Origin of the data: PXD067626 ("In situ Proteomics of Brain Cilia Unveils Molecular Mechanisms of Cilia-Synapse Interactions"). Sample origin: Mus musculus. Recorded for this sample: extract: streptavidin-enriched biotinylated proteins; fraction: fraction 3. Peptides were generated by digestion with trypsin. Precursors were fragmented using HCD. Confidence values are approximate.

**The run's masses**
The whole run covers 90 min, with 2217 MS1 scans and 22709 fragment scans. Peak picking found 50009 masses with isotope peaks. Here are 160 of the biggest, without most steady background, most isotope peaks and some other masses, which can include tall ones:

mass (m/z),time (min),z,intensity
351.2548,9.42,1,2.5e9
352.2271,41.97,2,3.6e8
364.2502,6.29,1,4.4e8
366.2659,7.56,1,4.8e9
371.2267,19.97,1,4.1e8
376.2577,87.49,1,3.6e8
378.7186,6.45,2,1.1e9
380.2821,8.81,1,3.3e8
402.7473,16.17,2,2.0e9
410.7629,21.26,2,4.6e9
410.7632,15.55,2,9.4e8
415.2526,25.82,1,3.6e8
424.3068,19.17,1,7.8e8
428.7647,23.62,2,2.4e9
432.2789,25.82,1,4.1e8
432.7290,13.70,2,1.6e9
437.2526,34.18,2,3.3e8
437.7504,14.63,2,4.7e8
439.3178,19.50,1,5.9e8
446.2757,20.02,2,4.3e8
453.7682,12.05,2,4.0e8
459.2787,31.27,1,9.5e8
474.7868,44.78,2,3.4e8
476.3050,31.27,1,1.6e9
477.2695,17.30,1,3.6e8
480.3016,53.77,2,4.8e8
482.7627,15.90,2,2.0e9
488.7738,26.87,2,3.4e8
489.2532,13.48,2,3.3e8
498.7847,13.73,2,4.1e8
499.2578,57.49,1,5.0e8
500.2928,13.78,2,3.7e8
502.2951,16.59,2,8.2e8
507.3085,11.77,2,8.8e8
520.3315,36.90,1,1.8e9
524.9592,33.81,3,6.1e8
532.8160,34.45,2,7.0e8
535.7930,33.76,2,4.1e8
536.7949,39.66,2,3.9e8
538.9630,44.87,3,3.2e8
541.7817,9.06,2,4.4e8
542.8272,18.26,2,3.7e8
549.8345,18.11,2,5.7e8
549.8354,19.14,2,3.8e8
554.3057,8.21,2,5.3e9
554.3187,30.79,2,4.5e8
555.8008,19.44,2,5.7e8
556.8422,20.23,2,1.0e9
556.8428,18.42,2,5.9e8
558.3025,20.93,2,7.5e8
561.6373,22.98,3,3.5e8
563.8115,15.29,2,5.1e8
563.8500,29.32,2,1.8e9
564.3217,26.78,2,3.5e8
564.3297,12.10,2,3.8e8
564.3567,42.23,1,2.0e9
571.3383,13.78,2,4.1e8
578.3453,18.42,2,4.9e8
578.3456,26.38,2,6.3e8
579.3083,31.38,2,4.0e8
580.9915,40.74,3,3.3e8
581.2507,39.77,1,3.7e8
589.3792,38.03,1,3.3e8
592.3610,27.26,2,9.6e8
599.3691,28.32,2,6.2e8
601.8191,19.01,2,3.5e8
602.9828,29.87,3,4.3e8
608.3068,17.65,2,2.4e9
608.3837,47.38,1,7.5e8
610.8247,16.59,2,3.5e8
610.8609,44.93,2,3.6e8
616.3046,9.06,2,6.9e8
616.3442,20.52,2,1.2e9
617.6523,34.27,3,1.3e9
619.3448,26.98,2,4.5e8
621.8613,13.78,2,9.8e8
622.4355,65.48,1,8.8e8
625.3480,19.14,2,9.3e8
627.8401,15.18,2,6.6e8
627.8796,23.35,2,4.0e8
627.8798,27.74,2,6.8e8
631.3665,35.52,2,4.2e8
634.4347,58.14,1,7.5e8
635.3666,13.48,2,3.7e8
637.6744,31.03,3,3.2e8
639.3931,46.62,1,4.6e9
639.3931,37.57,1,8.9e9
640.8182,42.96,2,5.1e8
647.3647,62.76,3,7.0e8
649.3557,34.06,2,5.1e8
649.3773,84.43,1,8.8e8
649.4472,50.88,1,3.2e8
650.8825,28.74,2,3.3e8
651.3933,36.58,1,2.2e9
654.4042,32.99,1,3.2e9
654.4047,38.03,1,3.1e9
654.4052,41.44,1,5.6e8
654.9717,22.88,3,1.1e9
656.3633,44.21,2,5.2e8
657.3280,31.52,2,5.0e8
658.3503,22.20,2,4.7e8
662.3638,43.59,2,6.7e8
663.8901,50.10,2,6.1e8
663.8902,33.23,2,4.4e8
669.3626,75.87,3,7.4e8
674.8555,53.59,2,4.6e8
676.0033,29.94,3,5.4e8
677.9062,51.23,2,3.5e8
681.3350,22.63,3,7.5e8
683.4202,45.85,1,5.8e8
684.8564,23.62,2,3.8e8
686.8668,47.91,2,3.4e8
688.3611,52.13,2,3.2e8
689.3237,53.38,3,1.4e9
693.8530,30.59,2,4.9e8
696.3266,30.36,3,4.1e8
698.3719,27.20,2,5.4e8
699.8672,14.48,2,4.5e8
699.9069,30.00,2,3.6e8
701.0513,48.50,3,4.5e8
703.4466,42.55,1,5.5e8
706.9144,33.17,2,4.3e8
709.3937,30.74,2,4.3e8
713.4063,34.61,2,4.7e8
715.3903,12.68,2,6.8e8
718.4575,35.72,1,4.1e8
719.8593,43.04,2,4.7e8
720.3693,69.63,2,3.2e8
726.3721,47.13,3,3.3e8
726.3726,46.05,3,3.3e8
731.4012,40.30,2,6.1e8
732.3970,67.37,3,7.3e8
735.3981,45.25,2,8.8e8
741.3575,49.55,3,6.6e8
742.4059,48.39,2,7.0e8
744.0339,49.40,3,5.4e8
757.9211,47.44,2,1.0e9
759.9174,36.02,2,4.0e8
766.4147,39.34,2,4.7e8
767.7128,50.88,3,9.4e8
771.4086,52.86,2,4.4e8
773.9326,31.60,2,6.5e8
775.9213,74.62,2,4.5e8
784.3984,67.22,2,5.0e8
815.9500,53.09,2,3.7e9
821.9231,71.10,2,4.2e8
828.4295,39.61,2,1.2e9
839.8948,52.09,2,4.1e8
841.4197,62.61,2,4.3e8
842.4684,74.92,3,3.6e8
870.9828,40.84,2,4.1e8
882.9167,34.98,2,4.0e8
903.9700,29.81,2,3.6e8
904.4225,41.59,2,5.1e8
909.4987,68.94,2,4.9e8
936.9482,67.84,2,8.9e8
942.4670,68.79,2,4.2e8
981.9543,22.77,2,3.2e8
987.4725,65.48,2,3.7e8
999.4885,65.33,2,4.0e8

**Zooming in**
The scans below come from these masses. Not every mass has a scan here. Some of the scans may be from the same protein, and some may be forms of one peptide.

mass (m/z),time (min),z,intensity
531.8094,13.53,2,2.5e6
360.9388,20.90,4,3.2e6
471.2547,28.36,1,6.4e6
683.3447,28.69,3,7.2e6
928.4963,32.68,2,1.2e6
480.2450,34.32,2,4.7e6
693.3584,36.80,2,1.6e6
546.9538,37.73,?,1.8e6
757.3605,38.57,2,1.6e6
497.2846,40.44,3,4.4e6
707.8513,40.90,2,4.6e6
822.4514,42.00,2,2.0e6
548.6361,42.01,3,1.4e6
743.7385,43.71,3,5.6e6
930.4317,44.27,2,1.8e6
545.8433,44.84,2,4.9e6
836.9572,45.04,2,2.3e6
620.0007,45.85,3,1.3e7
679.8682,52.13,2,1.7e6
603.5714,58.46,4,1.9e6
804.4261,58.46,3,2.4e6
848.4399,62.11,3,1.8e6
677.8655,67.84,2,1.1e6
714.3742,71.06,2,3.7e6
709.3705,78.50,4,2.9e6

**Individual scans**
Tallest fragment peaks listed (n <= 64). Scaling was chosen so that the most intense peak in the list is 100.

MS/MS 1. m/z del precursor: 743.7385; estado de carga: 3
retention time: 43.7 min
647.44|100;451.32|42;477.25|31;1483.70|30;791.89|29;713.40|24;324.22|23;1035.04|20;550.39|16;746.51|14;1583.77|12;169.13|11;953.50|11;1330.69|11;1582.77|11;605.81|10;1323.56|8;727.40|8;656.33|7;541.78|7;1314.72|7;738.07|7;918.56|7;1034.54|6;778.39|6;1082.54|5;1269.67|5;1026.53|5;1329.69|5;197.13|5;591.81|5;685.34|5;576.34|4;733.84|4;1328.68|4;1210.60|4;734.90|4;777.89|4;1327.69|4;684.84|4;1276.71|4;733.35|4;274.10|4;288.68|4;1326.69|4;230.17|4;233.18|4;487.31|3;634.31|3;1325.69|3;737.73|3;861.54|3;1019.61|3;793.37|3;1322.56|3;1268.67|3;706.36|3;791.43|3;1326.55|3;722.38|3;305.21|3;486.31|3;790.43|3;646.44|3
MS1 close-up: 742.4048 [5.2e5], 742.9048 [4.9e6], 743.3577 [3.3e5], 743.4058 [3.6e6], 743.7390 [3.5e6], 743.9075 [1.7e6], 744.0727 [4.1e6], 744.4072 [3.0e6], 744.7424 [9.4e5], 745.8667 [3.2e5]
Annotation: 451.32 [y(1) +K(+304.21)]; 550.39 [y(2) +V]; 647.44 [y(3) +P]; 324.22 [y(3)(2+)]; 746.51 [y(4) +V]; 861.54 [y(5) +D]; 918.56 [y(6) +G]; 1019.61 [y(7) +T]; 1276.71 [y(9) +EQ]; 576.34 [b(2) +(+304.21)-RD]; 288.68 [b(2)(2+)]; 953.50 [b(5) +YVD]; 477.25 [b(5)(2+)]; 1082.54 [b(6) +E]; 541.78 [b(6)(2+)]; 1210.60 [b(7) +Q]; 605.81 [b(7)(2+)]; 656.33 [b(8)(2+) +T]; 684.84 [b(9)(2+) +G]; 1483.70 [b(10) +D]; 1582.77 [b(11) +V]; 791.89 [b(11)(2+)]; 722.38 [b(3)-NH3]; 733.35 [b(10)-H2O(2+)]; 733.84 [b(10)-NH3(2+)]; 737.73 [parent-H2O(3+)]; 738.07 [parent-NH3(3+)]; 169.13 [int VP-CO]; 197.13 [int VP]; 274.10 [int TGD]; 305.21 [intact tag]; 685.34 [b(9)(2+) iso1]; 1583.77 [b(11) iso1]
Best candidate: (+304.21)-RDYVDEQTGDVPVK(+304.21)
Reliability: secure, 99%
Source protein: Syndetin (Vps50, Q8CI71)

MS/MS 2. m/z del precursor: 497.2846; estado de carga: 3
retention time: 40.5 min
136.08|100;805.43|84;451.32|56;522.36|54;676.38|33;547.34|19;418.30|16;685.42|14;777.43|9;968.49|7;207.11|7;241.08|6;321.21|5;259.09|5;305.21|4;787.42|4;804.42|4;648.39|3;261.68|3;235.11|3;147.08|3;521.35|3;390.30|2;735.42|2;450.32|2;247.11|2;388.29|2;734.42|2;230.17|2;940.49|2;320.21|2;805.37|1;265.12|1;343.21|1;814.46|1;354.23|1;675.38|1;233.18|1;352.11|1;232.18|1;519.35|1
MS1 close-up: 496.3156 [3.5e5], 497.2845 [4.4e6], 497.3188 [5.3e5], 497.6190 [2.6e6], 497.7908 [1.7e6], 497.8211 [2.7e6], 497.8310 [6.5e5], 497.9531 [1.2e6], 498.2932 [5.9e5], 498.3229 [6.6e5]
Annotation: 451.32 [y(1) +K(+304.21)]; 522.36 [y(2) +A]; 261.68 [y(2)(2+)]; 685.42 [y(3) +Y]; 343.21 [y(3)(2+)]; 814.46 [y(4) +E]; 418.30 [b(1) +(+304.21)-I]; 547.34 [b(2) +E]; 676.38 [b(3) +E]; 805.43 [b(4) +E]; 968.49 [b(5) +Y]; 787.42 [b(4)-H2O]; 390.30 [a(1)]; 519.35 [a(2)]; 648.39 [a(3)]; 777.43 [a(4)]; 940.49 [a(5)]; 207.11 [int YA-CO]; 235.11 [int YA]; 241.08 [int EE-H2O]; 259.09 [int EE]; 136.08 [Y immonium]; 305.21 [intact tag]
Best candidate: (+304.21)-IEEEYAK(+304.21)
Reliability: secure, 99%
Source protein: Growth arrest-specific protein 7 (Gas7, Q60780)

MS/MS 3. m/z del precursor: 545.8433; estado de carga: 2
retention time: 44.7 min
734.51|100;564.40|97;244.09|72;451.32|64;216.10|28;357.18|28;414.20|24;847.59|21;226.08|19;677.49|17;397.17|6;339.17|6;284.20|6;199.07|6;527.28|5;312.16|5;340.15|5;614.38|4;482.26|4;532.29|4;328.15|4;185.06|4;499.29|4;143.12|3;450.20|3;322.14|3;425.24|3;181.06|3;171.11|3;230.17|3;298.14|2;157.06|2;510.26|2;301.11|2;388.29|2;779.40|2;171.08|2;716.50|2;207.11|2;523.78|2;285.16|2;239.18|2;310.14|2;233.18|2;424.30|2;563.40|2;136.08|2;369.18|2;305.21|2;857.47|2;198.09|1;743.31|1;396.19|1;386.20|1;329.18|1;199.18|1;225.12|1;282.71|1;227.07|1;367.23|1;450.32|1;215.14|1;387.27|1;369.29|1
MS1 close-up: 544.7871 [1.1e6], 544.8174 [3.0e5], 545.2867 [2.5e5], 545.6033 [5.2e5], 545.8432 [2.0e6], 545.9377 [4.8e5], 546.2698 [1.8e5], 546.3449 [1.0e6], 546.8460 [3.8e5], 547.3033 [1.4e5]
Annotation: 451.32 [y(1) +K(+304.21)]; 564.40 [y(2) +L]; 677.49 [y(3) +I]; 734.51 [y(4) +G]; 847.59 [y(5) +I]; 424.30 [y(5)(2+)]; 244.09 [b(2) +NE]; 357.18 [b(3) +I]; 414.20 [b(4) +G]; 527.28 [b(5) +I]; 716.50 [y(4)-H2O]; 226.08 [b(2)-H2O]; 227.07 [b(2)-NH3]; 339.17 [b(3)-H2O]; 340.15 [b(3)-NH3]; 396.19 [b(4)-H2O]; 397.17 [b(4)-NH3]; 510.26 [b(5)-NH3]; 216.10 [a(2)]; 329.18 [a(3)]; 386.20 [a(4)]; 499.29 [a(5)]; 143.12 [int IG-CO]; 171.11 [int IG]; 284.20 [int IGI]; 305.21 [intact tag]
Best candidate: NEIGILK(+304.21)
Reliability: secure, 98%
Source protein: CaM kinase-like vesicle-associated protein (Camkv, Q3UHL1)

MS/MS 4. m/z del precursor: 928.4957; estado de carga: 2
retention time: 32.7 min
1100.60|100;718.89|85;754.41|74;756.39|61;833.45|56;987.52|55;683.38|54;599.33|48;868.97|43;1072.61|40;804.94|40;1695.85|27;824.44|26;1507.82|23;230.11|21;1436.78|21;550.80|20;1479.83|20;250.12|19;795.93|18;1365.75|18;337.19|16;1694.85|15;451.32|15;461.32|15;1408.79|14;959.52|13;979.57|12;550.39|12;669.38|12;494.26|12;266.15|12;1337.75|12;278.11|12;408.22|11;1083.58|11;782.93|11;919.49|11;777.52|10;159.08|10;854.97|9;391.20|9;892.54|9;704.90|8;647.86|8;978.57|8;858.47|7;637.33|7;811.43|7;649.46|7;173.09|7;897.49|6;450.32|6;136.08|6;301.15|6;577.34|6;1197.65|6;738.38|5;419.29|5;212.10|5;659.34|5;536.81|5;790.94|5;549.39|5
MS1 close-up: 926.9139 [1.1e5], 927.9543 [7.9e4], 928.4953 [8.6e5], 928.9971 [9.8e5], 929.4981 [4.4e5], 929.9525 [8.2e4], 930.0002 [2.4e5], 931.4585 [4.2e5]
Annotation: 659.34 [y(8)]; 756.39 [y(9) +P]; 461.32 [b(1) +(+304.21)-R]; 858.47 [b(5)]; 987.52 [b(6) +E]; 1100.60 [b(7) +L]; 1197.65 [b(8) +P]; 599.33 [b(8)(2+)]; 647.86 [b(9)(2+) +P]; 1365.75 [b(10) +A]; 683.38 [b(10)(2+)]; 1436.78 [b(11) +A]; 718.89 [b(11)(2+)]; 1507.82 [b(12) +A]; 754.41 [b(12)(2+)]; 804.94 [b(13)(2+) +T]; 833.45 [b(14)(2+) +G]; 868.97 [b(15)(2+) +A]; 173.09 [y(2)-H2O]; 230.11 [y(3)-H2O]; 738.38 [y(9)-H2O]; 1083.58 [b(7)-NH3]; 795.93 [b(13)-H2O(2+)]; 824.44 [b(14)-H2O(2+)]; 959.52 [a(6)]; 1072.61 [a(7)]; 1337.75 [a(10)]; 1408.79 [a(11)]; 1479.83 [a(12)]; 919.49 [parent-H2O(2+)]; 159.08 [int TG]; 266.15 [int PPA]; 301.15 [int AATG]; 337.19 [int PPAA]; 408.22 [int PPAAA]
Best candidate: (+304.21)-RPGNEELPPAAATGAT
Reliability: secure, 99%
Source protein: GTPase-activating protein and VPS9 domain-containing protein 1 (Gapvd1, Q6PAR5)

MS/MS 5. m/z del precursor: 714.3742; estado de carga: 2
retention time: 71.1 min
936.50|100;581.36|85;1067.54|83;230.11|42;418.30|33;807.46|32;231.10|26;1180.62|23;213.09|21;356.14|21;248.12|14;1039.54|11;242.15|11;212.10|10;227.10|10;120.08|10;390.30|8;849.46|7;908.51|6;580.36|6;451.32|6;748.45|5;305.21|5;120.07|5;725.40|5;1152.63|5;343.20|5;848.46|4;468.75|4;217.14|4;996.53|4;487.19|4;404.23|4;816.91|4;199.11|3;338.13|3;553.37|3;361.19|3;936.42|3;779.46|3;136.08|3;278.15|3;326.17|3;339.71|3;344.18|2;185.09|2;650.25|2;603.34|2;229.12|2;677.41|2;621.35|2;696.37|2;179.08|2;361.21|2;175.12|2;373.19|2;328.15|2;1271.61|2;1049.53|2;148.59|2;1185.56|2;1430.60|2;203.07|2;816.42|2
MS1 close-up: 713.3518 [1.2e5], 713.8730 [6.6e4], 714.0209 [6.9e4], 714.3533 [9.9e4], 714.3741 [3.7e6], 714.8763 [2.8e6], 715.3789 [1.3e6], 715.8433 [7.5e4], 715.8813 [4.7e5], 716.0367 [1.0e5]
Annotation: 120.07 [y(1) +T]; 248.12 [y(2) +Q]; 361.21 [y(3) +I]; 418.30 [b(1) +(+304.21)-I]; 581.36 [b(2) +Y]; 807.46 [b(4) +PE]; 936.50 [b(5) +E]; 1067.54 [b(6) +M]; 1180.62 [b(7) +I]; 230.11 [y(2)-H2O]; 231.10 [y(2)-NH3]; 343.20 [y(3)-H2O]; 344.18 [y(3)-NH3]; 1049.53 [b(6)-H2O]; 390.30 [a(1)]; 553.37 [a(2)]; 779.46 [a(4)]; 908.51 [a(5)]; 1039.54 [a(6)]; 1152.63 [a(7)]; 199.11 [int PE-CO]; 227.10 [int PE]; 242.15 [int IQ]; 338.13 [int PEE-H2O]; 356.14 [int PEE]; 373.19 [int MIQ]; 487.19 [int PEEM]; 136.08 [Y immonium]; 305.21 [intact tag]
Best candidate: (+304.21)-IYPEEMIQT
Reliability: secure, 99%
Source protein: V-type proton ATPase subunit B, brain isoform (Atp6v1b2, P62814) (or a close relative)

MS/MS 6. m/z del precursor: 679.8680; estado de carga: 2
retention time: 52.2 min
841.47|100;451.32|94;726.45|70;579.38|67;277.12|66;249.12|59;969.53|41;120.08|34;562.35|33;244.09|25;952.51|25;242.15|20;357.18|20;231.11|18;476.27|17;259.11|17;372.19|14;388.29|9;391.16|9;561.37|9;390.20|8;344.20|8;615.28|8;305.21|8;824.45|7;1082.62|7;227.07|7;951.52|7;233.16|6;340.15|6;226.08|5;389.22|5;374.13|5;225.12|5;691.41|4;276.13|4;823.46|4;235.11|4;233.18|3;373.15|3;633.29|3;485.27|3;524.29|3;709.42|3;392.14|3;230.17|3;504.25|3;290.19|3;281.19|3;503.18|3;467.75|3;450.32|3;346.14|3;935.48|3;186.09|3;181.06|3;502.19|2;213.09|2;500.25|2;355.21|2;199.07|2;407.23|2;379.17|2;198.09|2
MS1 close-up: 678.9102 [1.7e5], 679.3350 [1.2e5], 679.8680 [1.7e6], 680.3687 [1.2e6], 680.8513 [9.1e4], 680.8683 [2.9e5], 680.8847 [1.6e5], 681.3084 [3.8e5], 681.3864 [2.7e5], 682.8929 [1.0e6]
Annotation: 451.32 [y(1) +K(+304.21)]; 579.38 [y(2) +Q]; 726.45 [y(3) +F]; 841.47 [y(4) +D]; 969.53 [y(5) +Q]; 485.27 [y(5)(2+)]; 1082.62 [y(6) +I]; 277.12 [b(2) +EF]; 390.20 [b(3) +I]; 633.29 [b(5) +QD]; 561.37 [y(2)-H2O]; 562.35 [y(2)-NH3]; 709.42 [y(3)-NH3]; 823.46 [y(4)-H2O]; 824.45 [y(4)-NH3]; 951.52 [y(5)-H2O]; 952.51 [y(5)-NH3]; 476.27 [y(5)-H2O(2+)]; 259.11 [b(2)-H2O]; 372.19 [b(3)-H2O]; 500.25 [b(4)-H2O]; 615.28 [b(5)-H2O]; 249.12 [a(2)]; 242.15 [int IQ]; 244.09 [int QD]; 276.13 [int FQ]; 357.18 [int IQD]; 389.22 [int FIQ]; 391.16 [int QDF]; 504.25 [int FIQD]; 120.08 [F immonium]; 305.21 [intact tag]
Best candidate: EFIQDFQK(+304.21)
Reliability: secure, 99%
Source protein: GTPase-activating protein and VPS9 domain-containing protein 1 (Gapvd1, Q6PAR5)

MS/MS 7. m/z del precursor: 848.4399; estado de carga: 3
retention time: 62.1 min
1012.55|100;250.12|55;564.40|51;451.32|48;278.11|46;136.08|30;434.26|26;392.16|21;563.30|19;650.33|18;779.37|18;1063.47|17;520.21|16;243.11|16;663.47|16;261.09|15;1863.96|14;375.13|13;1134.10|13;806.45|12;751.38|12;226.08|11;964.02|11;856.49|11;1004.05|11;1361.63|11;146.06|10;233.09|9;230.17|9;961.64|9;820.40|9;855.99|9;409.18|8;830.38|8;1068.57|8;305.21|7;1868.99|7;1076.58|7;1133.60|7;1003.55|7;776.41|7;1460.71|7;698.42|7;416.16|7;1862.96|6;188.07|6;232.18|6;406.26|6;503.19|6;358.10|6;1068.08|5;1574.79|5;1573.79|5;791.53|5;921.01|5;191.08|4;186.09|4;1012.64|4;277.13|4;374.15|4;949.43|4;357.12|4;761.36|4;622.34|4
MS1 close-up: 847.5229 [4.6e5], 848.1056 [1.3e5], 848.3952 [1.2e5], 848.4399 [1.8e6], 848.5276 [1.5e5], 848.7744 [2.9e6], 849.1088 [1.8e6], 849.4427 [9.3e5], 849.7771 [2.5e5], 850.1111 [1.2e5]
Annotation: 451.32 [y(1) +K(+304.21)]; 564.40 [y(2) +I]; 663.47 [y(3) +V]; 791.53 [y(4) +Q]; 961.64 [y(6) +LG]; 698.42 [y(9)(2+) +RYD]; 806.45 [y(11)(2+) +TD]; 855.99 [y(12)(2+) +V]; 964.02 [y(14)(2+) +SE]; 1012.55 [y(15)(2+) +P]; 1076.58 [y(16)(2+) +Q]; 1133.60 [y(17)(2+) +N]; 278.11 [b(2) +NY]; 392.16 [b(3) +N]; 520.21 [b(4) +Q]; 1003.55 [y(15)-H2O(2+)]; 1004.05 [y(15)-NH3(2+)]; 1068.08 [y(16)-NH3(2+)]; 261.09 [b(2)-NH3]; 374.15 [b(3)-H2O]; 375.13 [b(3)-NH3]; 503.19 [b(4)-NH3]; 250.12 [a(2)]; 186.09 [int GQ]; 243.11 [int NQ]; 136.08 [Y immonium]; 305.21 [intact tag]; 856.49 [y(12)(2+) iso1]; 1068.57 [y(16)-NH3(2+) iso1]; 1134.10 [y(17)(2+) iso1]
Best candidate: NYNQPSEVTDRYDLGQVIK(+304.21)
Reliability: secure, 99%
Source protein: CaM kinase-like vesicle-associated protein (Camkv, Q3UHL1)

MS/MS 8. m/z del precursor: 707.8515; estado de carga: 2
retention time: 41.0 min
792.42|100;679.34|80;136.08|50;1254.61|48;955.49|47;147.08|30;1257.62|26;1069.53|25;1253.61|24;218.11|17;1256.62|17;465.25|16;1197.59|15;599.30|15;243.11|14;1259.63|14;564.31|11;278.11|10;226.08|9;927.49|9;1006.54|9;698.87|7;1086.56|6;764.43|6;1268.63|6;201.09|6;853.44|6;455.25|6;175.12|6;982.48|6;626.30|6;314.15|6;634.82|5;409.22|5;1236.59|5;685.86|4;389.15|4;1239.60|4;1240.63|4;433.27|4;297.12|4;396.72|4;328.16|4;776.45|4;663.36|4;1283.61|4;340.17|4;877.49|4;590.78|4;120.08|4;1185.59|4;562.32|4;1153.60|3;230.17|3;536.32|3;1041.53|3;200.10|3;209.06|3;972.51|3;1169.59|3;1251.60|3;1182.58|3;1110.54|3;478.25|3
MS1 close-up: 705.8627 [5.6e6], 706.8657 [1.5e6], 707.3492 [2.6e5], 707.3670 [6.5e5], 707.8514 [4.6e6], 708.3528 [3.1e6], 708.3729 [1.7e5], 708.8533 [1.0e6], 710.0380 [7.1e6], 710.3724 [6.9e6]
Annotation: 147.08 [y(1) +Q]; 218.11 [y(2) +A]; 465.25 [b(1) +(+304.21)-C(+57.02)]; 564.31 [b(2) +V]; 679.34 [b(3) +D]; 792.42 [b(4) +L]; 955.49 [b(5) +Y]; 1069.53 [b(6) +N]; 1197.59 [b(7) +Q]; 1268.63 [b(8) +A]; 200.10 [y(2)-H2O]; 201.09 [y(2)-NH3]; 328.16 [y(3)-H2O]; 1251.60 [b(8)-NH3]; 536.32 [a(2)]; 764.43 [a(4)]; 927.49 [a(5)]; 1041.53 [a(6)]; 1169.59 [a(7)]; 1240.63 [a(8)]; 243.11 [int NQ]; 278.11 [int YN]; 314.15 [int NQA]; 136.08 [Y immonium]
Best candidate: (+304.21)-C(+57.02)VDLYNQAQ
Reliability: secure, 99%
Source protein: Growth arrest-specific protein 7 (Gas7, Q60780)

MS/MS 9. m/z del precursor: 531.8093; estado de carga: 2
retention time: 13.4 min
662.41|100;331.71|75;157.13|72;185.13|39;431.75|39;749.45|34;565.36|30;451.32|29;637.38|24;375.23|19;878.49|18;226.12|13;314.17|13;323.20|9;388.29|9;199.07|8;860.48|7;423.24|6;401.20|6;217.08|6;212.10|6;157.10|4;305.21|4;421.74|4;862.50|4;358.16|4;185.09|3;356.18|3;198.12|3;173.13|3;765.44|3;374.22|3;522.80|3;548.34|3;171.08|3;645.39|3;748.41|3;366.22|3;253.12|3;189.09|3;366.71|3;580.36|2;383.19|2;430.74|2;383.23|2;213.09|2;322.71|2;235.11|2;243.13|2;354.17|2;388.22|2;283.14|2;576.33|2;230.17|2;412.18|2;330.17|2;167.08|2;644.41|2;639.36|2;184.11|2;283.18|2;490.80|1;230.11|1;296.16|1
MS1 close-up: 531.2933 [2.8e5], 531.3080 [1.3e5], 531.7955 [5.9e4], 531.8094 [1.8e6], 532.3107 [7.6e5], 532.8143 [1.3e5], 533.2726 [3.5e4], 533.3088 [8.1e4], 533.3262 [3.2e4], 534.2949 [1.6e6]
Annotation: 451.32 [y(1) +K(+304.21)]; 565.36 [y(2) +N]; 662.41 [y(3) +P]; 749.45 [y(4) +S]; 375.23 [y(4)(2+)]; 878.49 [y(5) +E]; 185.13 [b(2) +AI]; 314.17 [b(3) +E]; 401.20 [b(4) +S]; 548.34 [y(2)-NH3]; 644.41 [y(3)-H2O]; 645.39 [y(3)-NH3]; 366.22 [y(4)-H2O(2+)]; 366.71 [y(4)-NH3(2+)]; 860.48 [y(5)-H2O]; 430.74 [y(5)-H2O(2+)]; 296.16 [b(3)-H2O]; 383.19 [b(4)-H2O]; 157.13 [a(2)]; 522.80 [parent-H2O(2+)]; 157.10 [int SP-CO]; 167.08 [int SP-H2O]; 184.11 [int PN-CO]; 185.09 [int SP]; 189.09 [int ES-CO]; 199.07 [int ES-H2O]; 212.10 [int PN]; 217.08 [int ES]; 243.13 [int IE]; 330.17 [int IES]; 305.21 [intact tag]
Best candidate: AIESPNK(+304.21)
Reliability: secure, 99%
Source protein: Receptor expression-enhancing protein 5 (Reep5, Q60870)

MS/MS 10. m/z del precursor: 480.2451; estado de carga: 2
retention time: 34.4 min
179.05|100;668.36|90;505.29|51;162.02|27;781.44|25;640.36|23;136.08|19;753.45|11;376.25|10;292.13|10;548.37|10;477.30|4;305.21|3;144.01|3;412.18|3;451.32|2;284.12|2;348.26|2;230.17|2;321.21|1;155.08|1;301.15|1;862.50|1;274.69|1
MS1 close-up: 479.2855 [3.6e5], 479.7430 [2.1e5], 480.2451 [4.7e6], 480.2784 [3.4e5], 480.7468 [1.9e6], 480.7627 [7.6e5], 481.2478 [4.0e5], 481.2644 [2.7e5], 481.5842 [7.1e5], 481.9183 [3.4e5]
Annotation: -
Best candidate: unidentified

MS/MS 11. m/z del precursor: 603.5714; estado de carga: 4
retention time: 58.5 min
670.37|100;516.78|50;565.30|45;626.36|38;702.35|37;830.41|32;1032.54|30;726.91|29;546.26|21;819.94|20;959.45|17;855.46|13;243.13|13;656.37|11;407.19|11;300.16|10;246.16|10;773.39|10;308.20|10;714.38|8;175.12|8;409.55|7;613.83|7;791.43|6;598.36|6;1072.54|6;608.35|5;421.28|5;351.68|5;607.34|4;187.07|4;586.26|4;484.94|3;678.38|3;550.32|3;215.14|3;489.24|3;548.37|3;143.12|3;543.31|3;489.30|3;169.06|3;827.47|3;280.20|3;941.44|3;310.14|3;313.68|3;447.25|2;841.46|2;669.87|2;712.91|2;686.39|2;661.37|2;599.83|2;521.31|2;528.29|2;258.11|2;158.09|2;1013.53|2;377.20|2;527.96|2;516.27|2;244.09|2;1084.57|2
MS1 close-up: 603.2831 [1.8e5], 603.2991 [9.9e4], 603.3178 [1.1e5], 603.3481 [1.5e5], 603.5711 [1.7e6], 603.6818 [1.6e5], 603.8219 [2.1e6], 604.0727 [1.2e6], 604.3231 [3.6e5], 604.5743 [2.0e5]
Annotation: 175.12 [y(1) +R]; 246.16 [y(2) +A]; 489.24 [y(4) +NE]; 546.26 [y(5) +G]; 702.35 [y(7) +VG]; 351.68 [y(7)(2+)]; 773.39 [y(8) +A]; 830.41 [y(9) +G]; 959.45 [y(10) +E]; 1072.54 [y(11) +L]; 489.30 [b(2) +(+304.21)-PS]; 626.36 [b(3) +H]; 313.68 [b(3)(2+)]; 1032.54 [b(7)]; 516.78 [b(7)(2+)]; 565.30 [b(8)(2+) +P]; 613.83 [b(9)(2+) +P]; 670.37 [b(10)(2+) +I]; 726.91 [b(11)(2+) +L]; 791.43 [b(12)(2+) +E]; 819.94 [b(13)(2+) +G]; 855.46 [b(14)(2+) +A]; 158.09 [y(1)-NH3]; 586.26 [y(6)-NH3]; 407.19 [y(9)-NH3(2+)]; 941.44 [y(10)-H2O]; 608.35 [b(3)-H2O]; 661.37 [b(10)-H2O(2+)]; 598.36 [a(3)]; 169.06 [int EG-H2O]; 187.07 [int EG]; 215.14 [int LE-CO]; 243.13 [int LE]; 244.09 [int NE]; 258.11 [int EGA]; 300.16 [int LEG]; 308.20 [int PPI]; 310.14 [int PPD]; 421.28 [int PPIL]; 550.32 [int PPILE]; 607.34 [int PPILEG]
Best candidate: (+304.21)-PSHPPPDPPILEGAVGGNEAR
Reliability: secure, 99%
Source protein: GTPase-activating protein and VPS9 domain-containing protein 1 (Gapvd1, Q6PAR5)

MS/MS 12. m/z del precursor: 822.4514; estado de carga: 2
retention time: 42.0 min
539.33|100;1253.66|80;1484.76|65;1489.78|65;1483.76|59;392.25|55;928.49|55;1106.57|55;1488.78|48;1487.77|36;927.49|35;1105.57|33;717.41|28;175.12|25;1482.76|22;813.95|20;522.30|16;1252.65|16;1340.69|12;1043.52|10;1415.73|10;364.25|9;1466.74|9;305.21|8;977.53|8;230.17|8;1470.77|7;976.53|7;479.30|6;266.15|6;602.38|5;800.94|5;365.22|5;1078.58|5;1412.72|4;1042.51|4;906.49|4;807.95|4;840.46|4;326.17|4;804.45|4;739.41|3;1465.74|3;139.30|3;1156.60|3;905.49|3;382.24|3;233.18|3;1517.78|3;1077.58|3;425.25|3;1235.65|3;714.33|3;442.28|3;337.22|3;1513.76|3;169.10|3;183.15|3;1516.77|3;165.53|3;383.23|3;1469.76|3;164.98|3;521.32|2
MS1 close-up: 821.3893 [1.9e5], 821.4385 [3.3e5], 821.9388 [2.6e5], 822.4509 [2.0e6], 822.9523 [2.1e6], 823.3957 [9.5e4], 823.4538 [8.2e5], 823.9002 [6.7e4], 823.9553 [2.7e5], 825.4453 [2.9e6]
Annotation: 175.12 [y(1) +R]; 442.28 [y(4) +PAV]; 539.33 [y(5) +P]; 739.41 [y(7) +AE]; 840.46 [y(8) +T]; 927.49 [y(9) +S]; 1042.51 [y(10) +D]; 1252.65 [y(12) +PL]; 392.25 [b(1) +(+304.21)-S]; 602.38 [b(3) +PL]; 717.41 [b(4) +D]; 804.45 [b(5) +S]; 905.49 [b(6) +T]; 976.53 [b(7) +A]; 1105.57 [b(8) +E]; 425.25 [y(4)-NH3]; 522.30 [y(5)-NH3]; 364.25 [a(1)]; 1077.58 [a(8)]; 266.15 [int PPA]; 326.17 [int PLD]; 365.22 [int PPAV]; 305.21 [intact tag]; 977.53 [b(7) iso1]
Best candidate: (+304.21)-SPLDSTAEPPAVR
Reliability: secure, 99%
Source protein: SEC24 homolog C, COPII coat complex component (Sec24c, G3X972)

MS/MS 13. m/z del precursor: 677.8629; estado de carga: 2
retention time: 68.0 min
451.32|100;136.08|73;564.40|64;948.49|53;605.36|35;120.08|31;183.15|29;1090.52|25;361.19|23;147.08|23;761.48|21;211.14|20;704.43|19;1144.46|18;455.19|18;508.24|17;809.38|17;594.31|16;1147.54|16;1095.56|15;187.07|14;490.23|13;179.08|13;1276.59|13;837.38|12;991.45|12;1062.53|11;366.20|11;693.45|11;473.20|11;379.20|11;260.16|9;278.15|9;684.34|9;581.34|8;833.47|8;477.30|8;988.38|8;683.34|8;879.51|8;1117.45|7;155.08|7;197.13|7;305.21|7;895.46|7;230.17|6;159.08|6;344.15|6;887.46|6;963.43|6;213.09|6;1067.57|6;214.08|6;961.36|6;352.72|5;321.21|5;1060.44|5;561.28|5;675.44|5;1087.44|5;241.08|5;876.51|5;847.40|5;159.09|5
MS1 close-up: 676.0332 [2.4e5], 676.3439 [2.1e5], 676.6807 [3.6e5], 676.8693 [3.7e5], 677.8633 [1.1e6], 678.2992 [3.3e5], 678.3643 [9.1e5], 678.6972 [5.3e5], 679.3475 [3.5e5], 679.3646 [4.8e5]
Annotation: 147.08 [y(1) +Q]; 260.16 [y(2) +L]; 477.30 [b(2) +(+304.21)-TA]; 605.36 [b(3) +Q]; 704.43 [b(4) +V]; 833.47 [b(5) +E]; 948.49 [b(6) +D]; 1095.56 [b(7) +F]; 1067.57 [a(7)]; 344.15 [int VED]; 120.08 [F immonium]; 305.21 [intact tag]
Best candidate: (+304.21)-TAQVEDFLQ
Reliability: secure, 99%
Source protein: GTPase-activating protein and VPS9 domain-containing protein 1 (Gapvd1, Q6PAR5)

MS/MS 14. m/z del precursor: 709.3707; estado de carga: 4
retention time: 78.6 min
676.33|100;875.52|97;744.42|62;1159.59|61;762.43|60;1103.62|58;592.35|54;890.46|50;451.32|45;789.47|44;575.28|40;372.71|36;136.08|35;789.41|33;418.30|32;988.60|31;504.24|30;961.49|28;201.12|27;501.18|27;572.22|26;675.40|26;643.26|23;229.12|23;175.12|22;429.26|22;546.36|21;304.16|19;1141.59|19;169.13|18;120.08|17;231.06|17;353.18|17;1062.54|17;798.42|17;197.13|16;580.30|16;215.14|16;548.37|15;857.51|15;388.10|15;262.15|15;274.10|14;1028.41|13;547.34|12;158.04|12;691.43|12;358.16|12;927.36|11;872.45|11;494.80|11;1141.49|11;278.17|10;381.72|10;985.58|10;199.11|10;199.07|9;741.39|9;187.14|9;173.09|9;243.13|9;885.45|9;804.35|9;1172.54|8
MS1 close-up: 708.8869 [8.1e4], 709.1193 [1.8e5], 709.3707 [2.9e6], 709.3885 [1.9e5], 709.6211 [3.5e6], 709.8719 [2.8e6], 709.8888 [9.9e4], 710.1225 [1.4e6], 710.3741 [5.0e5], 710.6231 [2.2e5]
Annotation: 175.12 [y(1) +R]; 304.16 [y(2) +E]; 504.24 [y(4) +AE]; 575.28 [y(5) +A]; 676.33 [y(6) +T]; 789.41 [y(7) +L]; 890.46 [y(8) +T]; 961.49 [y(9) +A]; 1062.54 [y(10) +T]; 1159.59 [y(11) +P]; 580.30 [y(11)(2+)]; 418.30 [b(1) +(+304.21)-I]; 546.36 [b(2) +Q]; 675.40 [b(3) +E]; 762.43 [b(4) +S]; 875.52 [b(5) +L]; 988.60 [b(6) +I]; 1103.62 [b(7) +D]; 872.45 [y(8)-H2O]; 1141.59 [y(11)-H2O]; 744.42 [b(4)-H2O]; 857.51 [b(5)-H2O]; 173.09 [int TA]; 187.14 [int TL-CO]; 197.13 [int TL-H2O]; 199.11 [int PT]; 201.12 [int SL]; 215.14 [int TL]; 229.12 [int ID]; 243.13 [int LE]; 274.10 [int EGS]; 358.16 [int DLE]
Best candidate: (+304.21)-IQESLIDLEGSADPTATLTAAEER
Reliability: secure, 99%
Source protein: Syndetin (Vps50, Q8CI71)

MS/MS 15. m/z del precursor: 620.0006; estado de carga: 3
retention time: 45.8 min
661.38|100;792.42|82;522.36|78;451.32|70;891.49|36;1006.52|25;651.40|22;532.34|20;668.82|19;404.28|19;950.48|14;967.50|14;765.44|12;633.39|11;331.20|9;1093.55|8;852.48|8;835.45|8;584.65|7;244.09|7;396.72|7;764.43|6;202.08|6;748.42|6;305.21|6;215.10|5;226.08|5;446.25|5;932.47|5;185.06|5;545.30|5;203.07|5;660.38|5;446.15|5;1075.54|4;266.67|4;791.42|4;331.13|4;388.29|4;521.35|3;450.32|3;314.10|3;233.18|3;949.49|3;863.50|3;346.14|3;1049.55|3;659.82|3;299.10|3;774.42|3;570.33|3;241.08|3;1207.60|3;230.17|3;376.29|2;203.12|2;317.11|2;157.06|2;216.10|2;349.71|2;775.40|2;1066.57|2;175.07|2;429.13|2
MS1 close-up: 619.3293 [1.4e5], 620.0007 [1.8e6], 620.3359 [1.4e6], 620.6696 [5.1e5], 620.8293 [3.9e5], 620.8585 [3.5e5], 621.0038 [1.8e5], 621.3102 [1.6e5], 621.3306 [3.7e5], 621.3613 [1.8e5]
Annotation: 451.32 [y(1) +K(+304.21)]; 522.36 [y(2) +A]; 651.40 [y(3) +E]; 765.44 [y(4) +N]; 852.48 [y(5) +S]; 967.50 [y(6) +D]; 1066.57 [y(7) +V]; 404.28 [b(1) +(+304.21)-V]; 532.34 [b(2) +Q]; 661.38 [b(3) +E]; 792.42 [b(4) +M]; 891.49 [b(5) +V]; 1006.52 [b(6) +D]; 1093.55 [b(7) +S]; 1207.60 [b(8) +N]; 748.42 [y(4)-NH3]; 835.45 [y(5)-NH3]; 949.49 [y(6)-H2O]; 950.48 [y(6)-NH3]; 1049.55 [y(7)-NH3]; 774.42 [b(4)-H2O]; 775.40 [b(4)-NH3]; 1075.54 [b(7)-H2O]; 376.29 [a(1)]; 633.39 [a(3)]; 764.43 [a(4)]; 863.50 [a(5)]; 175.07 [int DS-CO]; 185.06 [int DS-H2O]; 202.08 [int SN]; 203.07 [int DS]; 215.10 [int VD]; 216.10 [int NE-CO]; 226.08 [int NE-H2O]; 244.09 [int NE]; 299.10 [int DSN-H2O]; 317.11 [int DSN]; 331.13 [int SNE]; 346.14 [int MVD]; 446.15 [int DSNE]; 305.21 [intact tag]
Best candidate: (+304.21)-VQEMVDSNEAK(+304.21)
Reliability: secure, 99%
Source protein: GTPase-activating protein and VPS9 domain-containing protein 1 (Gapvd1, Q6PAR5)

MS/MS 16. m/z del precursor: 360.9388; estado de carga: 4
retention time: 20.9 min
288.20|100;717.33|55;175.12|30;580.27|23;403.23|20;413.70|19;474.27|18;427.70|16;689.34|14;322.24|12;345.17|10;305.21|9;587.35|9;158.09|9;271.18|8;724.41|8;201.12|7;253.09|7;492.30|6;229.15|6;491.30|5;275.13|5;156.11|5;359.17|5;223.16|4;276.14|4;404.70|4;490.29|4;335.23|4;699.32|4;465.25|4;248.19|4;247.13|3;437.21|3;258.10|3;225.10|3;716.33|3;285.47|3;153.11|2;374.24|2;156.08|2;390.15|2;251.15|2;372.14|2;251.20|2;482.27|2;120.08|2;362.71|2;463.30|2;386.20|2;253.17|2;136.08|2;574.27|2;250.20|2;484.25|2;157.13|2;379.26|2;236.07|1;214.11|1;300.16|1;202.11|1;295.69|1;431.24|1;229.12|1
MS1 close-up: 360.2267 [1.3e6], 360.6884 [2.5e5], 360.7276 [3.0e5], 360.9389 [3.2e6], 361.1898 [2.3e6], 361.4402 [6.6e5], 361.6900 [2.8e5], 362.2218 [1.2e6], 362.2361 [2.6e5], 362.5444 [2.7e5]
Annotation: 175.12 [y(1) +R]; 288.20 [y(2) +L]; 403.23 [y(3) +D]; 474.27 [y(4) +A]; 587.35 [y(5) +I]; 724.41 [y(6) +H]; 362.71 [y(6)(2+)]; 431.24 [y(7)(2+) +H]; 465.25 [b(1) +(+304.21)-C(+57.02)]; 580.27 [b(2) +D]; 717.33 [b(3) +H]; 359.17 [b(3)(2+)]; 427.70 [b(4)(2+) +H]; 285.47 [b(4)(3+)]; 158.09 [y(1)-NH3]; 271.18 [y(2)-NH3]; 386.20 [y(3)-NH3]; 699.32 [b(3)-H2O]; 689.34 [a(3)]; 201.12 [int DL-CO]; 223.16 [int HI-CO]; 225.10 [int DH-CO]; 229.12 [int DL]; 247.13 [int HH-CO]; 251.15 [int HI]; 253.09 [int DH]; 275.13 [int HH]; 300.16 [int IAD]; 390.15 [int DHH]; 437.21 [int HIAD]; 305.21 [intact tag]
Best candidate: (+304.21)-C(+57.02)DHHIADLR
Reliability: secure, 99%
Source protein: Growth arrest-specific protein 7 (Gas7, Q60780)

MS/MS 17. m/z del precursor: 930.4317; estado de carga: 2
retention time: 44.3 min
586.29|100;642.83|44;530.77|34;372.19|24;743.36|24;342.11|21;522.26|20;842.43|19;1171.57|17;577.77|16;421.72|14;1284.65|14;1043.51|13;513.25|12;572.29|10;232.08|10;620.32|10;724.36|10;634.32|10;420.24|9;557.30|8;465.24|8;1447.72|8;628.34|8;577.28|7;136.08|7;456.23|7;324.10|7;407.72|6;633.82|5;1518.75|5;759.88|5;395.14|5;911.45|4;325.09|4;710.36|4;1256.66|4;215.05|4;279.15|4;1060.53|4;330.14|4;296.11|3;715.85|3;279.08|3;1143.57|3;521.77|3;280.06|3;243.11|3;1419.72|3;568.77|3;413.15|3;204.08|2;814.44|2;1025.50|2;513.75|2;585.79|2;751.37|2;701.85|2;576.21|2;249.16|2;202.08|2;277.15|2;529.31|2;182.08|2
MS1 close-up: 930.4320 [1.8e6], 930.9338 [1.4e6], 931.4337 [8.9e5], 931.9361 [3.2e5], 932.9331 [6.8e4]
Annotation: 182.08 [y(1) +Y]; 342.11 [y(2) +C(+57.02)]; 413.15 [y(3) +A]; 576.21 [y(4) +Y]; 420.24 [b(1) +(+304.21)-D]; 557.30 [b(2) +H]; 628.34 [b(3) +A]; 743.36 [b(4) +D]; 842.43 [b(5) +V]; 465.24 [b(6)(2+) +S]; 1043.51 [b(7) +N]; 522.26 [b(7)(2+)]; 1171.57 [b(8) +Q]; 586.29 [b(8)(2+)]; 1284.65 [b(9) +L]; 642.83 [b(9)(2+)]; 1447.72 [b(10) +Y]; 724.36 [b(10)(2+)]; 1518.75 [b(11) +A]; 759.88 [b(11)(2+)]; 324.10 [y(2)-H2O]; 395.14 [y(3)-H2O]; 911.45 [b(6)-H2O]; 456.23 [b(6)-H2O(2+)]; 1025.50 [b(7)-H2O]; 513.25 [b(7)-H2O(2+)]; 513.75 [b(7)-NH3(2+)]; 577.28 [b(8)-H2O(2+)]; 577.77 [b(8)-NH3(2+)]; 633.82 [b(9)-H2O(2+)]; 634.32 [b(9)-NH3(2+)]; 715.85 [b(10)-NH3(2+)]; 751.37 [b(11)-NH3(2+)]; 529.31 [a(2)]; 814.44 [a(5)]; 1143.57 [a(8)]; 1256.66 [a(9)]; 1419.72 [a(10)]; 202.08 [int SN]; 204.08 [int AC(+57.02)-CO]; 232.08 [int AC(+57.02)]; 243.11 [int NQ]; 249.16 [int LY-CO]; 277.15 [int LY]; 330.14 [int SNQ]; 136.08 [Y immonium]
Best candidate: (+304.21)-DHADVSNQLYAC(+57.02)Y
Reliability: secure, 99%
Source protein: V-type proton ATPase subunit B, brain isoform (Atp6v1b2, P62814)

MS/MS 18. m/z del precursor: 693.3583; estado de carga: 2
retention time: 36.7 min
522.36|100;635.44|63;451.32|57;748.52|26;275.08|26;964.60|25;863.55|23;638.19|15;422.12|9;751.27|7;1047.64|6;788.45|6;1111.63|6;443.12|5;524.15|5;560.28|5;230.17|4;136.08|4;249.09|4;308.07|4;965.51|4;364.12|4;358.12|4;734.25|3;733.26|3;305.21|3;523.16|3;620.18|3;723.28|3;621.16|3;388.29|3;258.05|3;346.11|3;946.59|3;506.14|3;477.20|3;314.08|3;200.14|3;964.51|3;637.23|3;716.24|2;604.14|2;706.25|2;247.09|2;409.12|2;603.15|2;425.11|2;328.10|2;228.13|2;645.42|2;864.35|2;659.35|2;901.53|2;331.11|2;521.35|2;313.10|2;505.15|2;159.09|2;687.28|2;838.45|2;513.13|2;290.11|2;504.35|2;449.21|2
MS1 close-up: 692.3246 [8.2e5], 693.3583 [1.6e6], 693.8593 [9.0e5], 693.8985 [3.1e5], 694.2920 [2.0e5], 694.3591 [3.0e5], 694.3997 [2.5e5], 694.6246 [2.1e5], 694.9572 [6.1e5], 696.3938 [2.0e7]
Annotation: 451.32 [y(1) +K(+304.21)]; 522.36 [y(2) +A]; 635.44 [y(3) +L]; 748.52 [y(4) +L]; 863.55 [y(5) +D]; 964.60 [y(6) +T]; 1111.63 [y(7) +M(+15.99)]; 275.08 [b(2) +NC(+57.02)]; 422.12 [b(3) +M(+15.99)]; 523.16 [b(4) +T]; 638.19 [b(5) +D]; 751.27 [b(6) +L]; 864.35 [b(7) +L]; 504.35 [y(2)-H2O]; 946.59 [y(6)-H2O]; 1047.64 [y(7)-CH4SO]; 258.05 [b(2)-NH3]; 358.12 [b(3)-CH4SO]; 505.15 [b(4)-H2O]; 506.14 [b(4)-NH3]; 620.18 [b(5)-H2O]; 621.16 [b(5)-NH3]; 687.28 [b(6)-CH4SO]; 733.26 [b(6)-H2O]; 734.25 [b(6)-NH3]; 247.09 [a(2)]; 723.28 [a(6)]; 249.09 [int M(+15.99)T]; 308.07 [int C(+57.02)M(+15.99)]; 346.11 [int M(+15.99)TD-H2O]; 364.12 [int M(+15.99)TD]; 409.12 [int C(+57.02)M(+15.99)T]; 477.20 [int M(+15.99)TDL]; 524.15 [int C(+57.02)M(+15.99)TD]; 305.21 [intact tag]
Best candidate: NC(+57.02)M(+15.99)TDLLAK(+304.21)
Reliability: secure, 99%
Source protein: Receptor expression-enhancing protein 5 (Reep5, Q60870)

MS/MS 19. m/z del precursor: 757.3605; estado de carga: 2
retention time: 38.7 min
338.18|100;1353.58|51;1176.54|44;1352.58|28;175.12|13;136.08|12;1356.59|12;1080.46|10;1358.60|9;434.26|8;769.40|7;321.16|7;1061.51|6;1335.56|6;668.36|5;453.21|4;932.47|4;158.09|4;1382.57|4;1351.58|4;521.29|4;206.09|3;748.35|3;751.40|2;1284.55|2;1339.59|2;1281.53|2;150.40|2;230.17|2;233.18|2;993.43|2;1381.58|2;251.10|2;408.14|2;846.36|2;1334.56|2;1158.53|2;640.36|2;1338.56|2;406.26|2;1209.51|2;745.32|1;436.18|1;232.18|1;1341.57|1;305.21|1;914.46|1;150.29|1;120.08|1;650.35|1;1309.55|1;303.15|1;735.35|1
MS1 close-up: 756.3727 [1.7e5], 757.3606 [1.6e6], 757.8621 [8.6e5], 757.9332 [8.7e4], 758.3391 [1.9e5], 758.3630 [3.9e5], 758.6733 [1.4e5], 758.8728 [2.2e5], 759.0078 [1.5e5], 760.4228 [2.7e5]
Annotation: 175.12 [y(1) +R]; 338.18 [y(2) +Y]; 453.21 [y(3) +D]; 745.32 [y(5) +YE]; 846.36 [y(6) +T]; 993.43 [y(7) +F]; 1080.46 [y(8) +S]; 434.26 [b(1) +(+304.21)-E]; 521.29 [b(2) +S]; 668.36 [b(3) +F]; 769.40 [b(4) +T]; 932.47 [b(5) +Y]; 1061.51 [b(6) +E]; 1176.54 [b(7) +D]; 1339.59 [b(8) +Y]; 158.09 [y(1)-NH3]; 321.16 [y(2)-NH3]; 436.18 [y(3)-NH3]; 650.35 [b(3)-H2O]; 751.40 [b(4)-H2O]; 914.46 [b(5)-H2O]; 1158.53 [b(7)-H2O]; 406.26 [a(1)]; 640.36 [a(3)]; 748.35 [parent-H2O(2+)]; 408.14 [int YED]; 120.08 [F immonium]; 136.08 [Y immonium]; 305.21 [intact tag]
Best candidate: (+304.21)-ESFTYEDYR
Reliability: secure, 99%
Source protein: Actin-histidine N-methyltransferase (Setd3, Q91WC0)

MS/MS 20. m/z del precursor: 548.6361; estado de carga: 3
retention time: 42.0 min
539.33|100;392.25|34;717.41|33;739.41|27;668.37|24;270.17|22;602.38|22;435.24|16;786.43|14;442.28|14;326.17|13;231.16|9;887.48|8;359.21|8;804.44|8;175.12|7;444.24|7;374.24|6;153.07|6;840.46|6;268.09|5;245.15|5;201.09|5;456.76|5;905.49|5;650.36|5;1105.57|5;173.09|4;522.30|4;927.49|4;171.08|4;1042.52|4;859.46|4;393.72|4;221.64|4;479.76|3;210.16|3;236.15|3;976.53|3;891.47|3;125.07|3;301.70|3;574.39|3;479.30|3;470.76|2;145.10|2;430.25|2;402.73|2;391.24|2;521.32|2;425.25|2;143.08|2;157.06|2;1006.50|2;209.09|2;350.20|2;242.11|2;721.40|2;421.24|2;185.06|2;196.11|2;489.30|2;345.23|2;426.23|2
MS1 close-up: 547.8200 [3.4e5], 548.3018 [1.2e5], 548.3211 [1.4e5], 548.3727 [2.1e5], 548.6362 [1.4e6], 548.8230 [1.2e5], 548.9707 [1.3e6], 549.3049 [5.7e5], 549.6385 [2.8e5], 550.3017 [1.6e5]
The same neutral mass as scan 12, in a different charge state and at about the same time. Recurring here: that scan's b(8), y(1), y(4), y(5), y(7), y(8), y(9) and y(10).
Annotation: 175.12 [y(1) +R]; 345.23 [y(3) +AV]; 442.28 [y(4) +P]; 221.64 [y(4)(2+)]; 539.33 [y(5) +P]; 270.17 [y(5)(2+)]; 668.37 [y(6) +E]; 739.41 [y(7) +A]; 840.46 [y(8) +T]; 927.49 [y(9) +S]; 1042.52 [y(10) +D]; 392.25 [b(1) +(+304.21)-S]; 489.30 [b(2) +P]; 602.38 [b(3) +L]; 717.41 [b(4) +D]; 804.44 [b(5) +S]; 905.49 [b(6) +T]; 976.53 [b(7) +A]; 1105.57 [b(8) +E]; 425.25 [y(4)-NH3]; 522.30 [y(5)-NH3]; 650.36 [y(6)-H2O]; 721.40 [y(7)-H2O]; 786.43 [b(5)-H2O]; 887.48 [b(6)-H2O]; 574.39 [a(3)]; 145.10 [int TA-CO]; 173.09 [int TA]; 201.09 [int AE]; 326.17 [int PLD]
Best candidate: (+304.21)-SPLDSTAEPPAVR
Reliability: secure, 99%
Source protein: SEC24 homolog C, COPII coat complex component (Sec24c, G3X972)

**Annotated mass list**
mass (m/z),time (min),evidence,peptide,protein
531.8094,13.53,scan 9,AIESPNK(+304.21),Reep5
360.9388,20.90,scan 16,(+304.21)-C(+57.02)DHHIADLR,Gas7
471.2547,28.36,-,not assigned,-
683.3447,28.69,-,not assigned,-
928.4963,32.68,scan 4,(+304.21)-RPGNEELPPAAATGAT,Gapvd1
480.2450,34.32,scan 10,not assigned,-
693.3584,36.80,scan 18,NC(+57.02)M(+15.99)TDLLAK(+304.21),Reep5
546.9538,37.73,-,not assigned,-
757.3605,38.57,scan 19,(+304.21)-ESFTYEDYR,Setd3
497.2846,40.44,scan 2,(+304.21)-IEEEYAK(+304.21),Gas7
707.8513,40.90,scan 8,(+304.21)-C(+57.02)VDLYNQAQ,Gas7
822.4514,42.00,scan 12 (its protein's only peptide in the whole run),(+304.21)-SPLDSTAEPPAVR,Sec24c (rests on one peptide)
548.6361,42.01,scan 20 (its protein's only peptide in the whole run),(+304.21)-SPLDSTAEPPAVR,Sec24c (rests on one peptide)
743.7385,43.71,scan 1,(+304.21)-RDYVDEQTGDVPVK(+304.21),Vps50
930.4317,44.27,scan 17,(+304.21)-DHADVSNQLYAC(+57.02)Y,Atp6v1b2
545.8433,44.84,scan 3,NEIGILK(+304.21),Camkv
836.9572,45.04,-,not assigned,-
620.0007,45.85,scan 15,(+304.21)-VQEMVDSNEAK(+304.21),Gapvd1
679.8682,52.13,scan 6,EFIQDFQK(+304.21),Gapvd1
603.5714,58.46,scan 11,(+304.21)-PSHPPPDPPILEGAVGGNEAR,Gapvd1
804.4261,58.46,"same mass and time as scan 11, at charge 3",(+304.21)-PSHPPPDPPILEGAVGGNEAR,Gapvd1
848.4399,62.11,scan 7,NYNQPSEVTDRYDLGQVIK(+304.21),Camkv
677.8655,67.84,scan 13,(+304.21)-TAQVEDFLQ,Gapvd1
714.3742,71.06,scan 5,(+304.21)-IYPEEMIQT,Atp6v1b2 (or a close relative)
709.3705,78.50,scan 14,(+304.21)-IQESLIDLEGSADPTATLTAAEER,Vps50

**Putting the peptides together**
- Scans 1 and 14: 2 peptides of Syndetin (Vps50, Q8CI71). These scans cover residues 569-582 and 679-702 of its 964 residues.
- Scans 2, 8 and 16: 3 peptides of Growth arrest-specific protein 7 (Gas7, Q60780). These scans cover residues 192-198, 263-271 and 331-339 of its 421 residues.
- Scans 3 and 7: 2 peptides of CaM kinase-like vesicle-associated protein (Camkv, Q3UHL1). These scans cover residues 13-31 and 69-75 of its 512 residues.
- Scans 4, 6, 11, 13 and 15: 5 peptides of GTPase-activating protein and VPS9 domain-containing protein 1 (Gapvd1, Q6PAR5). These scans cover residues 247-257, 850-870, 921-936, 1247-1254 and 1262-1270 of its 1458 residues.
- Scans 5 and 17: 2 peptides of V-type proton ATPase subunit B, brain isoform (Atp6v1b2, P62814). These scans cover residues 164-172 and 414-426 of its 511 residues. 1 of the peptides could also come from a close relative.
- Scans 9 and 18: 2 peptides of Receptor expression-enhancing protein 5 (Reep5, Q60870). These scans cover residues 13-21 and 70-76 of its 185 residues.